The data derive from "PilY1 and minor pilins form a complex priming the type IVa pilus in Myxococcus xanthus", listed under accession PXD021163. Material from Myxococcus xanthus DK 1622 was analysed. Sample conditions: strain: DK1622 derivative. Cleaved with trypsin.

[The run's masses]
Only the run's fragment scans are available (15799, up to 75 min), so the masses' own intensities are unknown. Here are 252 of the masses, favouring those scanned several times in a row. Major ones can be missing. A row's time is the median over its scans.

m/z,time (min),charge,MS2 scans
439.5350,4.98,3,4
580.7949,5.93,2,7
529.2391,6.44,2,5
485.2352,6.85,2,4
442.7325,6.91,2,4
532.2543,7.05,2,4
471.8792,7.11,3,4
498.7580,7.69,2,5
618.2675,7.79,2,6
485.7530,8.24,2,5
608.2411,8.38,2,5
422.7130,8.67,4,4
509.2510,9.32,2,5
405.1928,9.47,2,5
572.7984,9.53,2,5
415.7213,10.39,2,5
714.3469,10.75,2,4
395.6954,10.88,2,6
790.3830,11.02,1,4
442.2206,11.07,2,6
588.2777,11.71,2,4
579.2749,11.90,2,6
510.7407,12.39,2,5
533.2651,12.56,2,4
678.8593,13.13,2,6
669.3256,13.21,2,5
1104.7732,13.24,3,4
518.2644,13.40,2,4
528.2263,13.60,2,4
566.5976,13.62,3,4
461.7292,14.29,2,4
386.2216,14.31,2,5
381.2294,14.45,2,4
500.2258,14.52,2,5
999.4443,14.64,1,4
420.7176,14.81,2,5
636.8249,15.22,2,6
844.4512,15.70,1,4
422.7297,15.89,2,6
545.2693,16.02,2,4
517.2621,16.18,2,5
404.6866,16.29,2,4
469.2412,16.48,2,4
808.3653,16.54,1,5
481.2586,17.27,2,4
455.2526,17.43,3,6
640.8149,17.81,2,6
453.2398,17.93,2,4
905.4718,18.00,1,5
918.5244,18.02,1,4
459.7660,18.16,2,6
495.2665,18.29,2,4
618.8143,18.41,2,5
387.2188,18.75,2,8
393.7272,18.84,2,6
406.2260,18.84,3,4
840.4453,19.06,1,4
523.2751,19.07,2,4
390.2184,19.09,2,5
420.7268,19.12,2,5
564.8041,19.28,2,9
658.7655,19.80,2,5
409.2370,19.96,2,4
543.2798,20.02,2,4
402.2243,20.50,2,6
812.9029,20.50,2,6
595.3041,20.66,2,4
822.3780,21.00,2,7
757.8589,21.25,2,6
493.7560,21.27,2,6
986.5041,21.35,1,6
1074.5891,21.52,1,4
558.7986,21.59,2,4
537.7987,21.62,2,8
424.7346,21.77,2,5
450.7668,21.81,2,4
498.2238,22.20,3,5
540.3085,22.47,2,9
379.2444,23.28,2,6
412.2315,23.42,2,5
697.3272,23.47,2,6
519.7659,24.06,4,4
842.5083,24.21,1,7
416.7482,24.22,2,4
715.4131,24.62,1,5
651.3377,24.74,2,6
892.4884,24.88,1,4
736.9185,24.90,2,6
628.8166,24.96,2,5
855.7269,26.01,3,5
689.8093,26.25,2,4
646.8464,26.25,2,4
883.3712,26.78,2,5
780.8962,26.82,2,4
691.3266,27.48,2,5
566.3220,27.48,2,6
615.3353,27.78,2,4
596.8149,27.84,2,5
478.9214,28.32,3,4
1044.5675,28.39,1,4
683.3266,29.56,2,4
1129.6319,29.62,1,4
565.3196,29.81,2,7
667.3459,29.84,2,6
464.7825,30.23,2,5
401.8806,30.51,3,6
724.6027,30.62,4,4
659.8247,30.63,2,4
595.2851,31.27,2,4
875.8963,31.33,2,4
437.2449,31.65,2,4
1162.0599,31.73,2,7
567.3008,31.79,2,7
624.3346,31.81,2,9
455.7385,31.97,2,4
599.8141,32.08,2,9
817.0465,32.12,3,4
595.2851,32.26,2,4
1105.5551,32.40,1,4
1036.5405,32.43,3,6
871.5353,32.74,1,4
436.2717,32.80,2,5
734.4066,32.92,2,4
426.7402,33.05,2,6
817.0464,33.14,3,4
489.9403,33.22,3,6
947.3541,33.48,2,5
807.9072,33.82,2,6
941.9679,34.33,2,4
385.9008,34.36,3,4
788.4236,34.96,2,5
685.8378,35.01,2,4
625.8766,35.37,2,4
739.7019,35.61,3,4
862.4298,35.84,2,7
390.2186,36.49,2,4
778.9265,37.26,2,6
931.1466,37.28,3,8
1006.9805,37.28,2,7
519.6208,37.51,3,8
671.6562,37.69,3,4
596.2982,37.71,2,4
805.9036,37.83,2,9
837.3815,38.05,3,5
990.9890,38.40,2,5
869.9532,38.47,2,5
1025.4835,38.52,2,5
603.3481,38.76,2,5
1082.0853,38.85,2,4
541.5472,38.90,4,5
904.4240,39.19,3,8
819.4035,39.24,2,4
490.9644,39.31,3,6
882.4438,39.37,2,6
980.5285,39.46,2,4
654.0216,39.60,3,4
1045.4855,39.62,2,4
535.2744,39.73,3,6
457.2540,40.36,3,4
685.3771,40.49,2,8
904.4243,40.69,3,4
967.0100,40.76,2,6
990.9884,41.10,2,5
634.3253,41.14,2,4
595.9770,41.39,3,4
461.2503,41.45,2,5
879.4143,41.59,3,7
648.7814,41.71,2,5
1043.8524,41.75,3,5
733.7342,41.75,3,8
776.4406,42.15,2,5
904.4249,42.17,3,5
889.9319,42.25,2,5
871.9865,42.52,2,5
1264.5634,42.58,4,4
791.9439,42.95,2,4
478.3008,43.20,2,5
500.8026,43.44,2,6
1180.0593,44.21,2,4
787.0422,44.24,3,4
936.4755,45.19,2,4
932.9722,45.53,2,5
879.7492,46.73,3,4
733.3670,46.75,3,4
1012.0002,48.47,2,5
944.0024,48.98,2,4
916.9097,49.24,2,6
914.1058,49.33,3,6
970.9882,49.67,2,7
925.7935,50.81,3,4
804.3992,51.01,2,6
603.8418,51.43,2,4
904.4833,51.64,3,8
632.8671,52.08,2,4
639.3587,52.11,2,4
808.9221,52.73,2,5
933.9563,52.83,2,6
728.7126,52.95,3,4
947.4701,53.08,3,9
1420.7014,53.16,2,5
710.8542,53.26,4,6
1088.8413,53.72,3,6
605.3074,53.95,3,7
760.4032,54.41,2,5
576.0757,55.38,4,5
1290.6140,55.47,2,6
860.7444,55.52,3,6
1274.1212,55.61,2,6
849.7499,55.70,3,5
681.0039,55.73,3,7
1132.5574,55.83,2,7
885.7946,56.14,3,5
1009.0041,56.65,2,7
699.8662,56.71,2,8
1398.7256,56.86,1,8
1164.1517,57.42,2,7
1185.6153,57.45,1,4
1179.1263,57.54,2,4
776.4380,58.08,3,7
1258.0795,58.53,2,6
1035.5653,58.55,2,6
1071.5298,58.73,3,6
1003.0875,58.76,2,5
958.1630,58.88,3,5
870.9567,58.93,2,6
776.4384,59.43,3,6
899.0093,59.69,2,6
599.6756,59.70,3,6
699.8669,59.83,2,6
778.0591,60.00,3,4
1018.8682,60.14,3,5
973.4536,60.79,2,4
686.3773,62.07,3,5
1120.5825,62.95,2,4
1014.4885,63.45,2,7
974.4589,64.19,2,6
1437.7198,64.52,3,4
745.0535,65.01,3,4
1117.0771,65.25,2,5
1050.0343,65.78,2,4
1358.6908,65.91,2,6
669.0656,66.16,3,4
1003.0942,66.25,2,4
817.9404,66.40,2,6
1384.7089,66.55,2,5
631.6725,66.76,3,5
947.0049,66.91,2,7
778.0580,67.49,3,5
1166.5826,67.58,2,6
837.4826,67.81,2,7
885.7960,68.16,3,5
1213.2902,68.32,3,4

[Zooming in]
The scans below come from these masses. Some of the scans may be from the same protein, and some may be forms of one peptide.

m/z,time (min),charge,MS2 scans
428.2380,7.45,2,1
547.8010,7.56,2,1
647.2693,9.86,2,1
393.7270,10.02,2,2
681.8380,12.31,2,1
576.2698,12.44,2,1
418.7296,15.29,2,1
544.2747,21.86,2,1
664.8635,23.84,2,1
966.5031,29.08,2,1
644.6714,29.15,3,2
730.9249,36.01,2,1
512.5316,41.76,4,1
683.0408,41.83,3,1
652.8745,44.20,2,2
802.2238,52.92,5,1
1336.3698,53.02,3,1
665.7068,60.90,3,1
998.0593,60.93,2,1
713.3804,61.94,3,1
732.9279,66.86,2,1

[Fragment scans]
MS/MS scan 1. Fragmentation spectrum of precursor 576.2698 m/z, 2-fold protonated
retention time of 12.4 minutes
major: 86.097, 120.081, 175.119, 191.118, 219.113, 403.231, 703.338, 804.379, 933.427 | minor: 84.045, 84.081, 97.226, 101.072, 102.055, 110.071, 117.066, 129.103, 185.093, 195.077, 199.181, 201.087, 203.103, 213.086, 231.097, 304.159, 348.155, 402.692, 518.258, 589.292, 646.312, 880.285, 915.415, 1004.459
Peak assignments: y1 +R = 175.119, y2 +E = 304.159, y3 +V = 403.231, y4 +D = 518.258, y5 +A = 589.292, y6 +G = 646.312, y7 +G = 703.338, y8 +T = 804.379, y8(2+) = 402.692, y9 +E = 933.427, y10 +A = 1004.459, b2 +FA = 219.113, b3 +E = 348.155, y9-H2O = 915.415, a2 = 191.118, int. AE = 201.087, int. ET-CO = 203.103, int. ET-H2O = 213.086, int. ET = 231.097, immonium E-H2O = 84.045, immonium E = 102.055, immonium F = 120.081
Rank 1: FAETGGADVER
Est. probability: 0.99
From: Lipoprotein (MXAN_3896, Q1D5J7)

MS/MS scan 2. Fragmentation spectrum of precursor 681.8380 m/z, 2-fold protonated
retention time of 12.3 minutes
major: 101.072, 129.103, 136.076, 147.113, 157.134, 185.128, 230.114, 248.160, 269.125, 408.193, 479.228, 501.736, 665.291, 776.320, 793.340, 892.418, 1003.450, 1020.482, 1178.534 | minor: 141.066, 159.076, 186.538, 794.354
Peak assignments: y1 +K = 147.113, y2 +T = 248.160, y3 +C(+57.02) = 408.193, y4 +A = 479.228, y6 +GE = 665.291, y7 +Q = 793.340, y8 +V = 892.418, y9 +Q = 1020.482, y11 +GT = 1178.534, b2 +AL = 185.128, y1-H2O = 129.103, y7-NH3 = 776.320, y9-NH3 = 1003.450, y9-H2O(2+) = 501.736, a2 = 157.134, int. GT-H2O = 141.066, int. GT = 159.076, int. TQ = 230.114, immonium Q = 101.072
Rank 1: ALGTQVQGEAC(+57.02)TK
Est. probability: 0.99
From: Lipoprotein (MXAN_5450, Q1D180)

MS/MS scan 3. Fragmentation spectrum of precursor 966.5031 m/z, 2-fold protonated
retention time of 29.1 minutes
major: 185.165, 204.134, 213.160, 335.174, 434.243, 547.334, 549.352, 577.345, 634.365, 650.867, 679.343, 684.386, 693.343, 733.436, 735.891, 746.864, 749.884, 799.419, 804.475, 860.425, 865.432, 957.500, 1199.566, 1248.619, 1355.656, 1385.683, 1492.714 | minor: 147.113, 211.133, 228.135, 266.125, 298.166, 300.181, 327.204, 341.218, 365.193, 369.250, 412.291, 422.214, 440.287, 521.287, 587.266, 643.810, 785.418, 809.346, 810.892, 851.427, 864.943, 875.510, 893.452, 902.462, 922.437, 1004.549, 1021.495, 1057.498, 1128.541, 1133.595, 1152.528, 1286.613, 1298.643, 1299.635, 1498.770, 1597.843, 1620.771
Peak assignments: y1 +K = 147.113, y2 +G = 204.134, y3 +M = 335.174, y4 +V = 434.243, y5 +L = 547.334, y6 +H = 684.386, y7 +D = 799.419, y9 +EE = 1057.498, y10 +A = 1128.541, y11 +A = 1199.566, y12 +V = 1298.643, y13 +G = 1355.656, y14 +H = 1492.714, y14(2+) = 746.864, y16 +GA = 1620.771, y16(2+) = 810.892, y17(2+) +V = 860.425, b2 +VI = 213.160, b4 +VG = 369.250, b5 +A = 440.287, b6 +H = 577.345, b7 +G = 634.365, b8 +V = 733.436, b9 +A = 804.475, b10 +A = 875.510, b11 +E = 1004.549, b12 +E = 1133.595, b13 +D = 1248.619, b14 +H = 1385.683, b14(2+) = 693.343, b15 +L = 1498.770, b15(2+) = 749.884, b16 +V = 1597.843, b17(2+) +M = 864.943, b18(2+) +G = 893.452, y17-H2O(2+) = 851.427, a2 = 185.165, a5 = 412.291, a6 = 549.352, prec-H2O(2+) = 957.500, int. VGA = 228.135, int. GAH = 266.125, int. IVGA = 341.218, int. VGAH = 365.193
Rank 1: VIVGAHGVAAEEDHLVMGK
Est. probability: 0.99
From: Uncharacterized protein (MXAN_6084, Q1CZF4)

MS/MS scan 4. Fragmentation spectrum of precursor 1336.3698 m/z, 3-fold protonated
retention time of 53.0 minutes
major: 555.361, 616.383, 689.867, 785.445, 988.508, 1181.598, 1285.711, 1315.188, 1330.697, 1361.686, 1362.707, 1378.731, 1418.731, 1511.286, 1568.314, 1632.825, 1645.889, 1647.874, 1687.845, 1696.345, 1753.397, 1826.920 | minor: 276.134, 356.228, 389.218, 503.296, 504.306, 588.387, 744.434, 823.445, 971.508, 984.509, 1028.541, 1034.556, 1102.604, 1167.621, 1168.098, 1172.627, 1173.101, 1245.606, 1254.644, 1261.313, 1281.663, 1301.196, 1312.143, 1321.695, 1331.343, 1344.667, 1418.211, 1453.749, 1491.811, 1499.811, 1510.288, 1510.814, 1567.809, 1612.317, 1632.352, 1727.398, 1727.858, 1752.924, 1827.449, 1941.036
Peak assignments: y5 = 555.361, y7 +TE = 785.445, y9 +QD = 1028.541, y12 +PGV = 1281.663, y13 +P = 1378.731, y13(2+) = 689.867, y14 +L = 1491.811, y16 +PG = 1645.889, y16(2+) = 823.445, y19 +TGH = 1941.036, y24(2+) = 1254.644, y25(2+) +D = 1312.143, y26(2+) +V = 1361.686, y27(2+) +I = 1418.211, y28(2+) +A = 1453.749, y29(2+) +L = 1510.288, y30(2+) +D = 1567.809, y31(2+) +E = 1632.352, y32(2+) +Q = 1696.345, y33(2+) +I = 1752.924, b3 +KVQ = 356.228, b4 +F = 503.296, b5 +I = 616.383, b6 +Q = 744.434, b8 +ED = 988.508, b10 +LA = 1172.627, b11 +I = 1285.711, b13 +VD = 1499.811, b17(2+) = 984.509, b21(2+) = 1181.598, b24(2+) +PGL = 1315.188, y32-NH3(2+) = 1687.845, b21-NH3(2+) = 1173.101, a5 = 588.387, prec-NH3(3+) = 1330.697, int. QF = 276.134, int. QFI = 389.218, y30(2+) isotope = 1568.314
Rank 1: KVQFIQEDLAIVDTTHEVTGHPGLPPGVQDTEPGLLR
Est. probability: 0.99
From: DUF4440 domain-containing protein (MXAN_4269, Q1D4H9)

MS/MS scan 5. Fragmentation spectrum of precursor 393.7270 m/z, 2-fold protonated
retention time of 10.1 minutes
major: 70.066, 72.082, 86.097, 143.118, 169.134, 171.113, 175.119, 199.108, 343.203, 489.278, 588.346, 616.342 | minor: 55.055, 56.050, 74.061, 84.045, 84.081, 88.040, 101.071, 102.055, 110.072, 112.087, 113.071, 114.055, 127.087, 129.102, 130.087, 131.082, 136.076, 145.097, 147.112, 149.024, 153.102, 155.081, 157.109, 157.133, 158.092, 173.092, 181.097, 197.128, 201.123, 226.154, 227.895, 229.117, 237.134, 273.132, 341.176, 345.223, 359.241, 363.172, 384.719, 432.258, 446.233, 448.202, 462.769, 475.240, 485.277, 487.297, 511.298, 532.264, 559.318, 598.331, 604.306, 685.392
Peak assignments: y1 +R = 175.119, y3 +GI = 345.223, y4 +S = 432.258, y5 +G = 489.278, y6 +V = 588.346, y7 +P = 685.392, y7(2+) = 343.203, b2 +TP = 199.108, y1-H2O = 157.109, y1-NH3 = 158.092, b2-H2O = 181.097, a1 = 74.061, a2 = 171.113, prec-H2O(2+) = 384.719, int. PV-CO = 169.134, int. PV = 197.128, immonium P = 70.066, immonium V = 72.082, immonium L/I = 86.097, immonium R-NH3 = 112.087
Rank 1: TPVGSGIR
Est. probability: 0.99
From: 2-oxoisovalerate dehydrogenase complex, E1 component, beta subunit (MXAN_4565, Q1D3P0)

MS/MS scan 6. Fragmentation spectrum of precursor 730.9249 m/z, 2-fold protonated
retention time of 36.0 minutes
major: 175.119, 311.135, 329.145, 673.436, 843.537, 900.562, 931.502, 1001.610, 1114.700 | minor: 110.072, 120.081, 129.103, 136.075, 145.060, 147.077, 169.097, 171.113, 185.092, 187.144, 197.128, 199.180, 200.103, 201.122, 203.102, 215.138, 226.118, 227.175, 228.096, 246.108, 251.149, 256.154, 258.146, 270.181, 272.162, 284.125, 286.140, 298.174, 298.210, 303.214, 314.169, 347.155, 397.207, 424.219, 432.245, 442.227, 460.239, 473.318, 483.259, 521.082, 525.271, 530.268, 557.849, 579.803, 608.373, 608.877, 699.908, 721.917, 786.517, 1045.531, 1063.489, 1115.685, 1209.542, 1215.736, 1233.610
Peak assignments: y1 +R = 175.119, y2 +K = 303.214, y4 +GL = 473.318, y6 +SL = 673.436, y7 +L = 786.517, y8 +G = 843.537, y9 +G = 900.562, y10 +T = 1001.610, y11 +L = 1114.700, y11(2+) = 557.849, y12 +T = 1215.736, y12(2+) = 608.373, b2 +SG = 145.060, b3 +T = 246.108, b4 +T = 347.155, b5 +L = 460.239, b3-H2O = 228.096, b4-H2O = 329.145, b5-H2O = 442.227, a5 = 432.245, prec-H2O(2+) = 721.917, int. GL = 171.113, int. TT-H2O = 185.092, int. TL-CO = 187.144, int. TL-H2O = 197.128, int. LS = 201.122, int. TT = 203.102, int. TL = 215.138, int. GLS = 258.146, int. LTG = 272.162, y12(2+) isotope = 608.877
Rank 1: SGTTLTGGLSLGLKR
Est. probability: 0.99
From: Undecaprenyl-diphosphatase (uppP, Q1CY86)

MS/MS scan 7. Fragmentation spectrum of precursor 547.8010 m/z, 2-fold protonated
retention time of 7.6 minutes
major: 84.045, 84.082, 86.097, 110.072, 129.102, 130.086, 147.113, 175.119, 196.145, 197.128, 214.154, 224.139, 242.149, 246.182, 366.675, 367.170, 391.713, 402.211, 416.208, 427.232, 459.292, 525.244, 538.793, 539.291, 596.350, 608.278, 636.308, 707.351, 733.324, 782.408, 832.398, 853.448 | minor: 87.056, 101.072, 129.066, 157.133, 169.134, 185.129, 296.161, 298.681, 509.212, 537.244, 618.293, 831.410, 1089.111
Peak assignments: y1 +K = 147.113, y2 +V = 246.182, y4 +NV = 459.292, y5 +H = 596.350, y5(2+) = 298.681, y7 +GE = 782.408, y7(2+) = 391.713, y8 +A = 853.448, y8(2+) = 427.232, b2 +QL = 242.149, b6 = 636.308, y1-H2O = 129.102, y1-NH3 = 130.086, b2-H2O = 224.139, b3-NH3 = 296.161, b6-H2O = 618.293, b7-NH3 = 733.324, b7-H2O(2+) = 366.675, b7-NH3(2+) = 367.170, b8-H2O = 831.410, b8-NH3 = 832.398, b8-H2O(2+) = 416.208, a1 = 101.072, a2 = 214.154, prec-H2O(2+) = 538.793, prec-NH3(2+) = 539.291, int. AG = 129.066, int. LA-CO = 157.133, int. LA = 185.129, immonium E-H2O = 84.045, immonium K-NH3 = 84.082, immonium L/I = 86.097, immonium N = 87.056, immonium H = 110.072
Rank 1: QLAGEHNVVK
Est. probability: 0.99
From: Kinase, pfkB family (MXAN_3720, Q1D617)

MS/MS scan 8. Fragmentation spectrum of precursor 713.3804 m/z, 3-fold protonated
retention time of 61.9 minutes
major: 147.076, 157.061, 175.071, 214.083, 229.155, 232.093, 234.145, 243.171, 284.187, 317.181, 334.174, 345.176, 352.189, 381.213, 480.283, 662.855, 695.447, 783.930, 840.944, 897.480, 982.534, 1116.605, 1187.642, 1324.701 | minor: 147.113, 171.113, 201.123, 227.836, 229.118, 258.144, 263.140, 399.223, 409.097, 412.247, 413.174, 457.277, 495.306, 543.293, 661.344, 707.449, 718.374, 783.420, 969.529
Peak assignments: y1 +K = 147.113, y2 +S = 234.145, y3 +F = 381.213, y4 +V = 480.283, y6 +KV = 707.449, y8 +FD = 969.529, y9 +F = 1116.605, y10 +A = 1187.642, y11 +H = 1324.701, y11(2+) = 662.855, y13(2+) +LQ = 783.420, y14(2+) +D = 840.944, y15(2+) +L = 897.480, y17(2+) +GL = 982.534, b2 +SS = 175.071, b3 +G = 232.093, b4 +L = 345.176, y12-NH3(2+) = 718.374, b2-H2O = 157.061, b3-H2O = 214.083, a2 = 147.076, a4 = 317.181, int. GL = 171.113, int. LD-CO = 201.123, int. LD = 229.118, int. SGL = 258.144, int. VFS = 334.174, int. GLLD = 399.223
Rank 1: SSGLLDLQHAFFDKVVFSK
Est. probability: 0.99
From: Long-chain-fatty-acid--CoA ligase (MXAN_2536, Q1D9B8)

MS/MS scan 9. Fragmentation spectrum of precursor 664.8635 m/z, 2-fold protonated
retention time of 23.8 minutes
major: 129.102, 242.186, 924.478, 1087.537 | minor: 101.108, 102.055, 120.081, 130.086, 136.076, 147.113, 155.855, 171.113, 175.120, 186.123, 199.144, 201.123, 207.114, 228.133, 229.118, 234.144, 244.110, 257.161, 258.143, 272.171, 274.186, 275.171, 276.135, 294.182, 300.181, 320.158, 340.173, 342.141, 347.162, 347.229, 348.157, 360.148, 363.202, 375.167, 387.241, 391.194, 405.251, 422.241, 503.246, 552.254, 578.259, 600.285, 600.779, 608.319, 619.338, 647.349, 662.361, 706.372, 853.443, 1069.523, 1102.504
Peak assignments: y1 +K = 147.113, y2 +S = 234.144, y3 +I = 347.229, y7 = 619.338, y8 +S = 706.372, y9 +F = 853.443, y10 +A = 924.478, y11 +Y = 1087.537, y12(2+) +K = 608.319, b2 +LK = 242.186, b3 +Y = 405.251, y1-H2O = 129.102, y1-NH3 = 130.086, y11-H2O = 1069.523, b3-H2O = 387.241, int. IS = 201.123, int. KYA = 363.202, immonium K = 101.108, immonium F = 120.081, immonium Y = 136.076
Rank 1: LKYAFSGGSAISK
Est. probability: 0.99
From: Long-chain-fatty-acid--CoA ligase (MXAN_2536, Q1D9B8)

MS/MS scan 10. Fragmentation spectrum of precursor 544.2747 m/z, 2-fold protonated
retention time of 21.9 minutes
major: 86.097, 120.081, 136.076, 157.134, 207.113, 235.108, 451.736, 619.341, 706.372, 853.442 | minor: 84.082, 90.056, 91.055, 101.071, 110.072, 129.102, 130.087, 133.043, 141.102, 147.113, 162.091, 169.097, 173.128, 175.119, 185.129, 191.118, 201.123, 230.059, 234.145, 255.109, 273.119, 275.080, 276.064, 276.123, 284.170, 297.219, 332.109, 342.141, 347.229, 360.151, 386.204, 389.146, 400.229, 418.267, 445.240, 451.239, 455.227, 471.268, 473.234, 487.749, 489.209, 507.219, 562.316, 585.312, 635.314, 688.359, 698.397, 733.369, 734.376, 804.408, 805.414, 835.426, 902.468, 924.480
Compared with scan 9, the neutral mass is about 241.18 Da lighter. The peaks in common include that scan's y1, y2, y3, y7, y8, y9 and y10.
Peak assignments: y1 +K = 147.113, y2 +S = 234.145, y3 +I = 347.229, y4 +A = 418.267, y6 +GS = 562.316, y7 +G = 619.341, y8 +S = 706.372, y9 +F = 853.442, y10 +A = 924.480, b2 +YA = 235.108, y1-H2O = 129.102, y1-NH3 = 130.087, y8-H2O = 688.359, y9-H2O = 835.426, a2 = 207.113, int. AI-CO = 157.134, int. IS-CO = 173.128, int. AI = 185.129, int. IS = 201.123, int. GGSA = 273.119, immonium K-NH3 = 84.082, immonium L/I = 86.097, immonium F = 120.081, immonium Y = 136.076
Rank 1: YAFSGGSAISK
Est. probability: 0.99
From: Long-chain-fatty-acid--CoA ligase (MXAN_2536, Q1D9B8)

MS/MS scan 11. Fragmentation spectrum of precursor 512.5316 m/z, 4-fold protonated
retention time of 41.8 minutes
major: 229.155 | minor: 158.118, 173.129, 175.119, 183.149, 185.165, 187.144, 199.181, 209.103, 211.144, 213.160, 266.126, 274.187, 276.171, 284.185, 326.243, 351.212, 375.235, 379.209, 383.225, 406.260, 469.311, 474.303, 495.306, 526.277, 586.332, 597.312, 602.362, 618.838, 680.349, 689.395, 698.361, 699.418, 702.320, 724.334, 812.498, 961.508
Peak assignments: y1 +R = 175.119, y2 +V = 274.187, y3 +T = 375.235, y4 +V = 474.303, y5 +Q = 602.362, y6 +S = 689.395, y9 +GSQ = 961.508, y11(2+) +FK = 618.838, b2 +HA = 209.103, b3 +G = 266.126, b4 +I = 379.209, b5 +F = 526.277, b6 +A = 597.312, b7 +T = 698.361, b7-H2O = 680.349, a4 = 351.212
Rank 1: HAGIFATIFKGSQSQVTVR
Est. probability: 0.99
From: DUF4440 domain-containing protein (MXAN_4269, Q1D4H9)

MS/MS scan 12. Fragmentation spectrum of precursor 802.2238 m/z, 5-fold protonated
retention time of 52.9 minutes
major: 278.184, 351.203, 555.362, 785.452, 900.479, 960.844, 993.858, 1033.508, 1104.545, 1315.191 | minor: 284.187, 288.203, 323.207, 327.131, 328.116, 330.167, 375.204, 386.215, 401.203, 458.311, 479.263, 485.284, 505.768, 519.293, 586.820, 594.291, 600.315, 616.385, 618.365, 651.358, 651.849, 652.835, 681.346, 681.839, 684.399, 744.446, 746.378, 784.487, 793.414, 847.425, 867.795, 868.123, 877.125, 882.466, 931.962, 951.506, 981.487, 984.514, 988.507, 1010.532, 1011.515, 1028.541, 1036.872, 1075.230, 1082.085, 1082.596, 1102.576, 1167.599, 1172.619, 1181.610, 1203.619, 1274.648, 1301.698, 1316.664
Same neutral mass as scan 4, at another charge and at about the same time. The peaks in common include that scan's b8, b10, b17(2+), b21(2+), b24(2+), y5, y7 and y9.
Peak assignments: y2 +LR = 288.203, y4 +GL = 458.311, y5 +P = 555.362, y5(2+) = 278.184, y6 +E = 684.399, y7 +T = 785.452, y8 +D = 900.479, y9 +Q = 1028.541, b5 = 616.385, b6 +Q = 744.446, b8 +ED = 988.507, b10 +LA = 1172.619, b10(2+) = 586.820, b17(2+) = 984.514, b21(2+) = 1181.610, b24(2+) +PGL = 1315.191, b24(3+) = 877.125, b27(3+) +PPG = 960.844, b28(3+) +V = 993.858, y8-H2O = 882.466, y9-H2O = 1010.532, y9-NH3 = 1011.515, y9-H2O(2+) = 505.768, y11-NH3 = 1167.599, y13-NH3(2+) = 681.346, b4-H2O = 485.284, b20-NH3(2+) = 1104.545, int. EVT = 330.167, int. PPGV = 351.203, int. VQF = 375.204, int. PPGVQ = 479.263, int. PGLPPG = 519.293, int. PPGVQD = 594.291
Rank 1: KVQFIQEDLAIVDTTHEVTGHPGLPPGVQDTEPGLLR
Est. probability: 0.90
From: DUF4440 domain-containing protein (MXAN_4269, Q1D4H9)

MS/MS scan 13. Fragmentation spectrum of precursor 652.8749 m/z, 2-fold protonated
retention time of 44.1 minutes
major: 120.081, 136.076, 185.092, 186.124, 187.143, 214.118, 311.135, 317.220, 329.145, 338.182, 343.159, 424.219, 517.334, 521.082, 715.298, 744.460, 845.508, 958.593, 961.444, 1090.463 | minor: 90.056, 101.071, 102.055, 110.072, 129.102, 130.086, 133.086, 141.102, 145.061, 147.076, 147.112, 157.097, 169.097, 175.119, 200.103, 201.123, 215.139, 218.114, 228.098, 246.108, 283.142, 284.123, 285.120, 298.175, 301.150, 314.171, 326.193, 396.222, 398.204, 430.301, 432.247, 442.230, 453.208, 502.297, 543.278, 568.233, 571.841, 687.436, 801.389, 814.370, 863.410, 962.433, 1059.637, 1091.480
Relative to scan 6, this peptide measures about 156.10 Da lighter. The peaks in common include scan 6's b2 and b3. Shifted by that mass: scan 6's y2 to 147.112 (y1 here), y4 to 317.220 (y3 here), y6 to 517.334 (y5 here), y8 to 687.436 (y7 here), y9 to 744.460 (y8 here).
Peak assignments: y1 +K = 147.112, y3 +GL = 317.220, y4 +L = 430.301, y5 +S = 517.334, y7 +GL = 687.436, y8 +G = 744.460, y9 +T = 845.508, y10 +L = 958.593, y11 +T = 1059.637, b2 +SG = 145.061, b3 +T = 246.108, y1-H2O = 129.102, y1-NH3 = 130.086, y12-H2O(2+) = 571.841, b3-H2O = 228.098, b4-H2O = 329.145, b5-H2O = 442.230, b6-H2O = 543.278, a3 = 218.114
Rank 1: SGTTLTGGLSLGLK
Est. probability: 0.99
From: Undecaprenyl-diphosphatase (uppP, Q1CY86)

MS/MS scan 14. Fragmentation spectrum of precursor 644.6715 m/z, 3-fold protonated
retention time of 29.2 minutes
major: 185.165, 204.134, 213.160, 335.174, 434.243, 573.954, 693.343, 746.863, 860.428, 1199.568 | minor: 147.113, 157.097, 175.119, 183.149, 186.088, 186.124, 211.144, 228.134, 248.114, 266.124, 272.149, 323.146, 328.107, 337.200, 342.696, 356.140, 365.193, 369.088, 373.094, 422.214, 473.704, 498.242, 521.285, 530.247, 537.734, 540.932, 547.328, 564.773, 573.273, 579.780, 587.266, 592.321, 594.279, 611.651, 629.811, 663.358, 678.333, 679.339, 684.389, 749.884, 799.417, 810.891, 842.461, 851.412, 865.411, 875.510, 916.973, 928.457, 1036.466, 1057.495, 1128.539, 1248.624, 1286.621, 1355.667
The same neutral mass as scan 3, at another charge and at about the same time. The peaks in common include that scan's y7, y9, y10, y11, y13, y14(2+), y16(2+) and y17(2+).
Peak assignments: y1 +K = 147.113, y2 +G = 204.134, y3 +M = 335.174, y4 +V = 434.243, y5 +L = 547.328, y6 +H = 684.389, y6(2+) = 342.696, y7 +D = 799.417, y8 +E = 928.457, y9 +E = 1057.495, y10 +A = 1128.539, y10(2+) = 564.773, y11 +A = 1199.568, y13 +GV = 1355.667, y13(2+) = 678.333, y14(2+) +H = 746.863, y16(2+) +GA = 810.891, y16(3+) = 540.932, y17(2+) +V = 860.428, y17(3+) = 573.954, y18(2+) +I = 916.973, y18(3+) = 611.651, b2 +VI = 213.160, b10 = 875.510, b13 +EED = 1248.624, b14(2+) +H = 693.343, b15(2+) +L = 749.884, y2-H2O = 186.124, y17-H2O(2+) = 851.412, a2 = 185.165, int. VG = 157.097, int. VGA = 228.134, int. GAH = 266.124, int. GAHG = 323.146, int. VGAH = 365.193
Rank 1: VIVGAHGVAAEEDHLVMGK
Est. probability: 0.99
From: Uncharacterized protein (MXAN_6084, Q1CZF4)

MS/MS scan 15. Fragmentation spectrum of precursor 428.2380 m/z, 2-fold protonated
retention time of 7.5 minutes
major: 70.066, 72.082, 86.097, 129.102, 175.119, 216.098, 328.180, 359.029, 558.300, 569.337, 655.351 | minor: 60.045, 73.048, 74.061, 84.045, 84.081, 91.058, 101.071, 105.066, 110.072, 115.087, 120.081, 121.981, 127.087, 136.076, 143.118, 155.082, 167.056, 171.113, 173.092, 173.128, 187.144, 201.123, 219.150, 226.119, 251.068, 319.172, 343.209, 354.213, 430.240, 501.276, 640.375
Peak assignments: y1 +R = 175.119, y3 +PA = 343.209, y4 +S = 430.240, y5 +A = 501.276, y6 +G = 558.300, y7 +P = 655.351, y7(2+) = 328.180, b2 +LS = 201.123, y7-H2O(2+) = 319.172, a2 = 173.128, int. PG-CO = 127.087, int. PG = 155.082, int. GAS = 216.098, int. PGA = 226.119, immonium S = 60.045, immonium P = 70.066, immonium L/I = 86.097
Rank 1: LSPGASPAR
Est. probability: 0.99
From: MaoC domain protein (MXAN_1481, Q1DC85)

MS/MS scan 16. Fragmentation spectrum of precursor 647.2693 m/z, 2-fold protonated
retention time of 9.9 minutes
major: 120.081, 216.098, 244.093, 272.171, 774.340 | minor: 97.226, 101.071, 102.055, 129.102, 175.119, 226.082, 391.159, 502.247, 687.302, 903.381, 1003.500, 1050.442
Peak assignments: y1 +R = 175.119, y2 +P = 272.171, y6 = 687.302, y7 +S = 774.340, y8 +E = 903.381, y9 +F = 1050.442, b2 +NE = 244.093, b3 +F = 391.159, b2-H2O = 226.082, a2 = 216.098, immonium E = 102.055, immonium F = 120.081
Rank 1: NEFESGENDPR
Est. probability: 0.99
From: Peptidase, M16B family member (MXAN_7497, Q1CVH3)

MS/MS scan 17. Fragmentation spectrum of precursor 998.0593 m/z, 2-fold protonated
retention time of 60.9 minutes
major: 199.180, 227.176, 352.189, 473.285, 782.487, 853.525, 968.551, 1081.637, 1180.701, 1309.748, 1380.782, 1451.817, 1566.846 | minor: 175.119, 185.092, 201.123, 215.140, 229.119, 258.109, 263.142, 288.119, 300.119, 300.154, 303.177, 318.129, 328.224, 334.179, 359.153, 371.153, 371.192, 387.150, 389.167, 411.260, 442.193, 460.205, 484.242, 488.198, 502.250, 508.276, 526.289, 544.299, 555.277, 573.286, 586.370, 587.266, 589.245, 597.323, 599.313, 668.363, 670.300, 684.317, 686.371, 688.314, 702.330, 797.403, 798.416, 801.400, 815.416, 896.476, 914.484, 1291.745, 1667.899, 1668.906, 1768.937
Peak assignments: y1 +R = 175.119, y2 +Q = 303.177, y4 +GL = 473.285, y5 +L = 586.370, y7 +PV = 782.487, y8 +A = 853.525, y9 +D = 968.551, y10 +I = 1081.637, y11 +V = 1180.701, y12 +E = 1309.748, y13 +A = 1380.782, y14 +A = 1451.817, y15 +D = 1566.846, y16 +T = 1667.899, y17 +T = 1768.937, b2 +LL = 227.176, b3 +T = 328.224, b5 +TD = 544.299, b7 +AA = 686.371, b8 +E = 815.416, b9 +V = 914.484, y12-H2O = 1291.745, b4-H2O = 411.260, b5-H2O = 526.289, b6-H2O = 597.323, b7-H2O = 668.363, b8-H2O = 797.403, b9-H2O = 896.476, a2 = 199.180, int. EV-CO = 201.123, int. LT = 215.140, int. EV = 229.119, int. DAA = 258.109, int. TDA = 288.119, int. TTD-H2O = 300.119, int. AEV = 300.154, int. TTD = 318.129, int. TDAA = 359.153, int. AAEV = 371.192, int. DAAE = 387.150, int. TTDA = 389.167, y16 isotope = 1668.906
Rank 1: LLTTDAAEVIDAPVLGLQR
Est. probability: 0.99
From: Uncharacterized protein (MXAN_6819, Q1CXD7)

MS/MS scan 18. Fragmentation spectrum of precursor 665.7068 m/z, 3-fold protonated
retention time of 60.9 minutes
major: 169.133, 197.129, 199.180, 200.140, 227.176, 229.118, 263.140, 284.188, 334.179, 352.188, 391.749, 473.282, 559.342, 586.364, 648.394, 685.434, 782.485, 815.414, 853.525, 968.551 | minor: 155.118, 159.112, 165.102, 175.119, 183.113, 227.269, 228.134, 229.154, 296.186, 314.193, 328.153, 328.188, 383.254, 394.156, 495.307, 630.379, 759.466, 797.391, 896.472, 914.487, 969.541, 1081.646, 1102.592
The same neutral mass as scan 17, at another charge and at about the same time. The peaks in common include scan 17's b9, y1, y4, y5, y7, y8, y9 and y10.
Peak assignments: y1 +R = 175.119, y4 +GLQ = 473.282, y5 +L = 586.364, y6 +V = 685.434, y7 +P = 782.485, y7(2+) = 391.749, y8 +A = 853.525, y9 +D = 968.551, y10 +I = 1081.646, b2 +LL = 227.176, b8 = 815.414, b9 +V = 914.487, b9-H2O = 896.472, a2 = 199.180, int. PV-CO = 169.133, int. PV = 197.129, int. EV = 229.118, int. VID = 328.188
Rank 1: LLTTDAAEVIDAPVLGLQR
Est. probability: 0.99
From: Uncharacterized protein (MXAN_6819, Q1CXD7)

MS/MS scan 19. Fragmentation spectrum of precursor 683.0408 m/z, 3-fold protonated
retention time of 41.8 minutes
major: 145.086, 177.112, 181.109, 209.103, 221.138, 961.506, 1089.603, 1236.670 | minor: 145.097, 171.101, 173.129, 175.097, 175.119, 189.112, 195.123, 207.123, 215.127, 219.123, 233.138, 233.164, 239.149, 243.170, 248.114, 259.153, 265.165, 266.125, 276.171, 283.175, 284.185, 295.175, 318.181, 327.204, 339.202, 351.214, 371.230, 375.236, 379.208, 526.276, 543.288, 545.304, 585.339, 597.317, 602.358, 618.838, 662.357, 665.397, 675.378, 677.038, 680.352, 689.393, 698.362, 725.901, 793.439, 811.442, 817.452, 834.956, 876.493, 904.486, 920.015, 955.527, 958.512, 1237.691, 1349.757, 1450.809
The same neutral mass as scan 11, at another charge and at about the same time. Recurring here: scan 11's b6, b7, y1, y3, y5, y6, y9 and y11(2+).
Peak assignments: y1 +R = 175.119, y3 +TV = 375.236, y5 +QV = 602.358, y6 +S = 689.393, y7 +Q = 817.452, y8 +S = 904.486, y9 +G = 961.506, y10 +K = 1089.603, y10(2+) = 545.304, y11 +F = 1236.670, y11(2+) = 618.838, y12 +I = 1349.757, y12(2+) = 675.378, y13 +T = 1450.809, y13(2+) = 725.901, y15(2+) +FA = 834.956, y17(2+) +GI = 920.015, y18(2+) +A = 955.527, b2 +HA = 209.103, b3 +G = 266.125, b4 +I = 379.208, b5 +F = 526.276, b6 +A = 597.317, b7 +T = 698.362, b8 +I = 811.442, b9 +F = 958.512, y5-NH3 = 585.339, b3-H2O = 248.114, b7-H2O = 680.352, b8-H2O = 793.439, a2 = 181.109, a4 = 351.214, prec-H2O(3+) = 677.038, int. FK = 276.171, int. GIF = 318.181
Rank 1: HAGIFATIFKGSQSQVTVR
Est. probability: 0.99
From: DUF4440 domain-containing protein (MXAN_4269, Q1D4H9)

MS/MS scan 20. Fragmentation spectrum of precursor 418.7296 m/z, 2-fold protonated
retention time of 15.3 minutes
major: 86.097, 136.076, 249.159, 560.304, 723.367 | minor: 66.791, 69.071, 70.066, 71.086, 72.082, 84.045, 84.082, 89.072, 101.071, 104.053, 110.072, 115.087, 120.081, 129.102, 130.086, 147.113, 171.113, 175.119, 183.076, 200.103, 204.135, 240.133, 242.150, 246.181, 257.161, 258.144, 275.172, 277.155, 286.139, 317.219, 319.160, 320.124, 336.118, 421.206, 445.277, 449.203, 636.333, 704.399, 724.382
Peak assignments: y1 +K = 147.113, y2 +Q = 275.172, y4 +GL = 445.277, y5 +D = 560.304, y6 +Y = 723.367, b2 +IY = 277.155, b4 +DG = 449.203, y1-H2O = 129.102, y1-NH3 = 130.086, y2-H2O = 257.161, y2-NH3 = 258.144, a2 = 249.159, a4 = 421.206, int. GL = 171.113, int. LQ = 242.150, int. DGL = 286.139, int. YDG = 336.118, immonium Q-NH3 = 84.045, immonium K-NH3 = 84.082, immonium L/I = 86.097, immonium Q = 101.071, immonium Y = 136.076
Rank 1: IYDGLQK
Est. probability: 0.99
From: Long-chain-fatty-acid--CoA ligase (MXAN_2536, Q1D9B8)

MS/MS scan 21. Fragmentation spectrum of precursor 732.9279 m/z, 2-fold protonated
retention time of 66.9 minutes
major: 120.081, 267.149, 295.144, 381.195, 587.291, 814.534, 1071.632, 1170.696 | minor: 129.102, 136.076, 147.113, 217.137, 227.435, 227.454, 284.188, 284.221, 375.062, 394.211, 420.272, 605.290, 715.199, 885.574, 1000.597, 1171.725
Peak assignments: y1 +K = 147.113, y8 = 814.534, y9 +A = 885.574, y10 +D = 1000.597, y11 +A = 1071.632, y12 +V = 1170.696, b2 +FF = 295.144, b3 +V = 394.211, y1-H2O = 129.102, a2 = 267.149, immonium F = 120.081
Rank 1: FFVADAGTLLLAVK
Est. probability: 0.90
From: Lipoprotein (MXAN_5450, Q1D180)

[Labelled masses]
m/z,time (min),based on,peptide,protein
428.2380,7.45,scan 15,LSPGASPAR,MaoC domain protein (Q1DC85)
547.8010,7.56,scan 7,QLAGEHNVVK,"Kinase, pfkB family (Q1D617)"
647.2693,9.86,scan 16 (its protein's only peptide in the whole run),NEFESGENDPR,"Peptidase, M16B family member (Q1CVH3) (rests on one peptide)"
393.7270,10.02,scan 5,TPVGSGIR,"2-oxoisovalerate dehydrogenase complex, E1 component, beta subunit (Q1D3P0)"
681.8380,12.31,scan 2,ALGTQVQGEAC(+57.02)TK,Lipoprotein (Q1D180)
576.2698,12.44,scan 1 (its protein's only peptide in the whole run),FAETGGADVER,Lipoprotein (Q1D5J7) (rests on one peptide)
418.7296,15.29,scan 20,IYDGLQK,Long-chain-fatty-acid--CoA ligase (Q1D9B8)
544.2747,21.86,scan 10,YAFSGGSAISK,Long-chain-fatty-acid--CoA ligase (Q1D9B8)
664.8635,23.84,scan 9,LKYAFSGGSAISK,Long-chain-fatty-acid--CoA ligase (Q1D9B8)
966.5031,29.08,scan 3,VIVGAHGVAAEEDHLVMGK,Uncharacterized protein (Q1CZF4)
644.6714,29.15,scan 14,VIVGAHGVAAEEDHLVMGK,Uncharacterized protein (Q1CZF4)
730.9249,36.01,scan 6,SGTTLTGGLSLGLKR,uppP
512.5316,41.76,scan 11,HAGIFATIFKGSQSQVTVR,DUF4440 domain-containing protein (Q1D4H9)
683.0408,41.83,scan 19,HAGIFATIFKGSQSQVTVR,DUF4440 domain-containing protein (Q1D4H9)
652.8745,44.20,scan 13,SGTTLTGGLSLGLK,uppP
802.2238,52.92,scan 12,KVQFIQEDLAIVDTTHEVTGHPGLPPGVQDTEPGLLR,DUF4440 domain-containing protein (Q1D4H9)
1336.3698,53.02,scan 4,KVQFIQEDLAIVDTTHEVTGHPGLPPGVQDTEPGLLR,DUF4440 domain-containing protein (Q1D4H9)
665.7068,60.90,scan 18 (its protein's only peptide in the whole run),LLTTDAAEVIDAPVLGLQR,Uncharacterized protein (Q1CXD7) (rests on one peptide)
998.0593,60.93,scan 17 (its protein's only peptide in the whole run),LLTTDAAEVIDAPVLGLQR,Uncharacterized protein (Q1CXD7) (rests on one peptide)
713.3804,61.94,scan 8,SSGLLDLQHAFFDKVVFSK,Long-chain-fatty-acid--CoA ligase (Q1D9B8)
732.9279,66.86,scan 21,FFVADAGTLLLAVK,Lipoprotein (Q1D180)

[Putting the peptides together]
- Scans 2 and 21: 2 peptides of Lipoprotein (MXAN_5450, Q1D180). These scans cover residues 140-153 and 239-251 of its 396 residues.
- Scans 4, 11, 12 and 19: 2 peptides of DUF4440 domain-containing protein (MXAN_4269, Q1D4H9). These scans cover residues 80-135 of its 171 residues.
- Scans 6 and 13: 2 peptides of Undecaprenyl-diphosphatase (uppP, Q1CY86). These scans cover residues 169-183 of its 297 residues.
- Scans 8, 9, 10 and 20: 4 peptides of Long-chain-fatty-acid--CoA ligase (MXAN_2536, Q1D9B8). These scans cover residues 270-276, 308-326 and 335-347 of its 604 residues.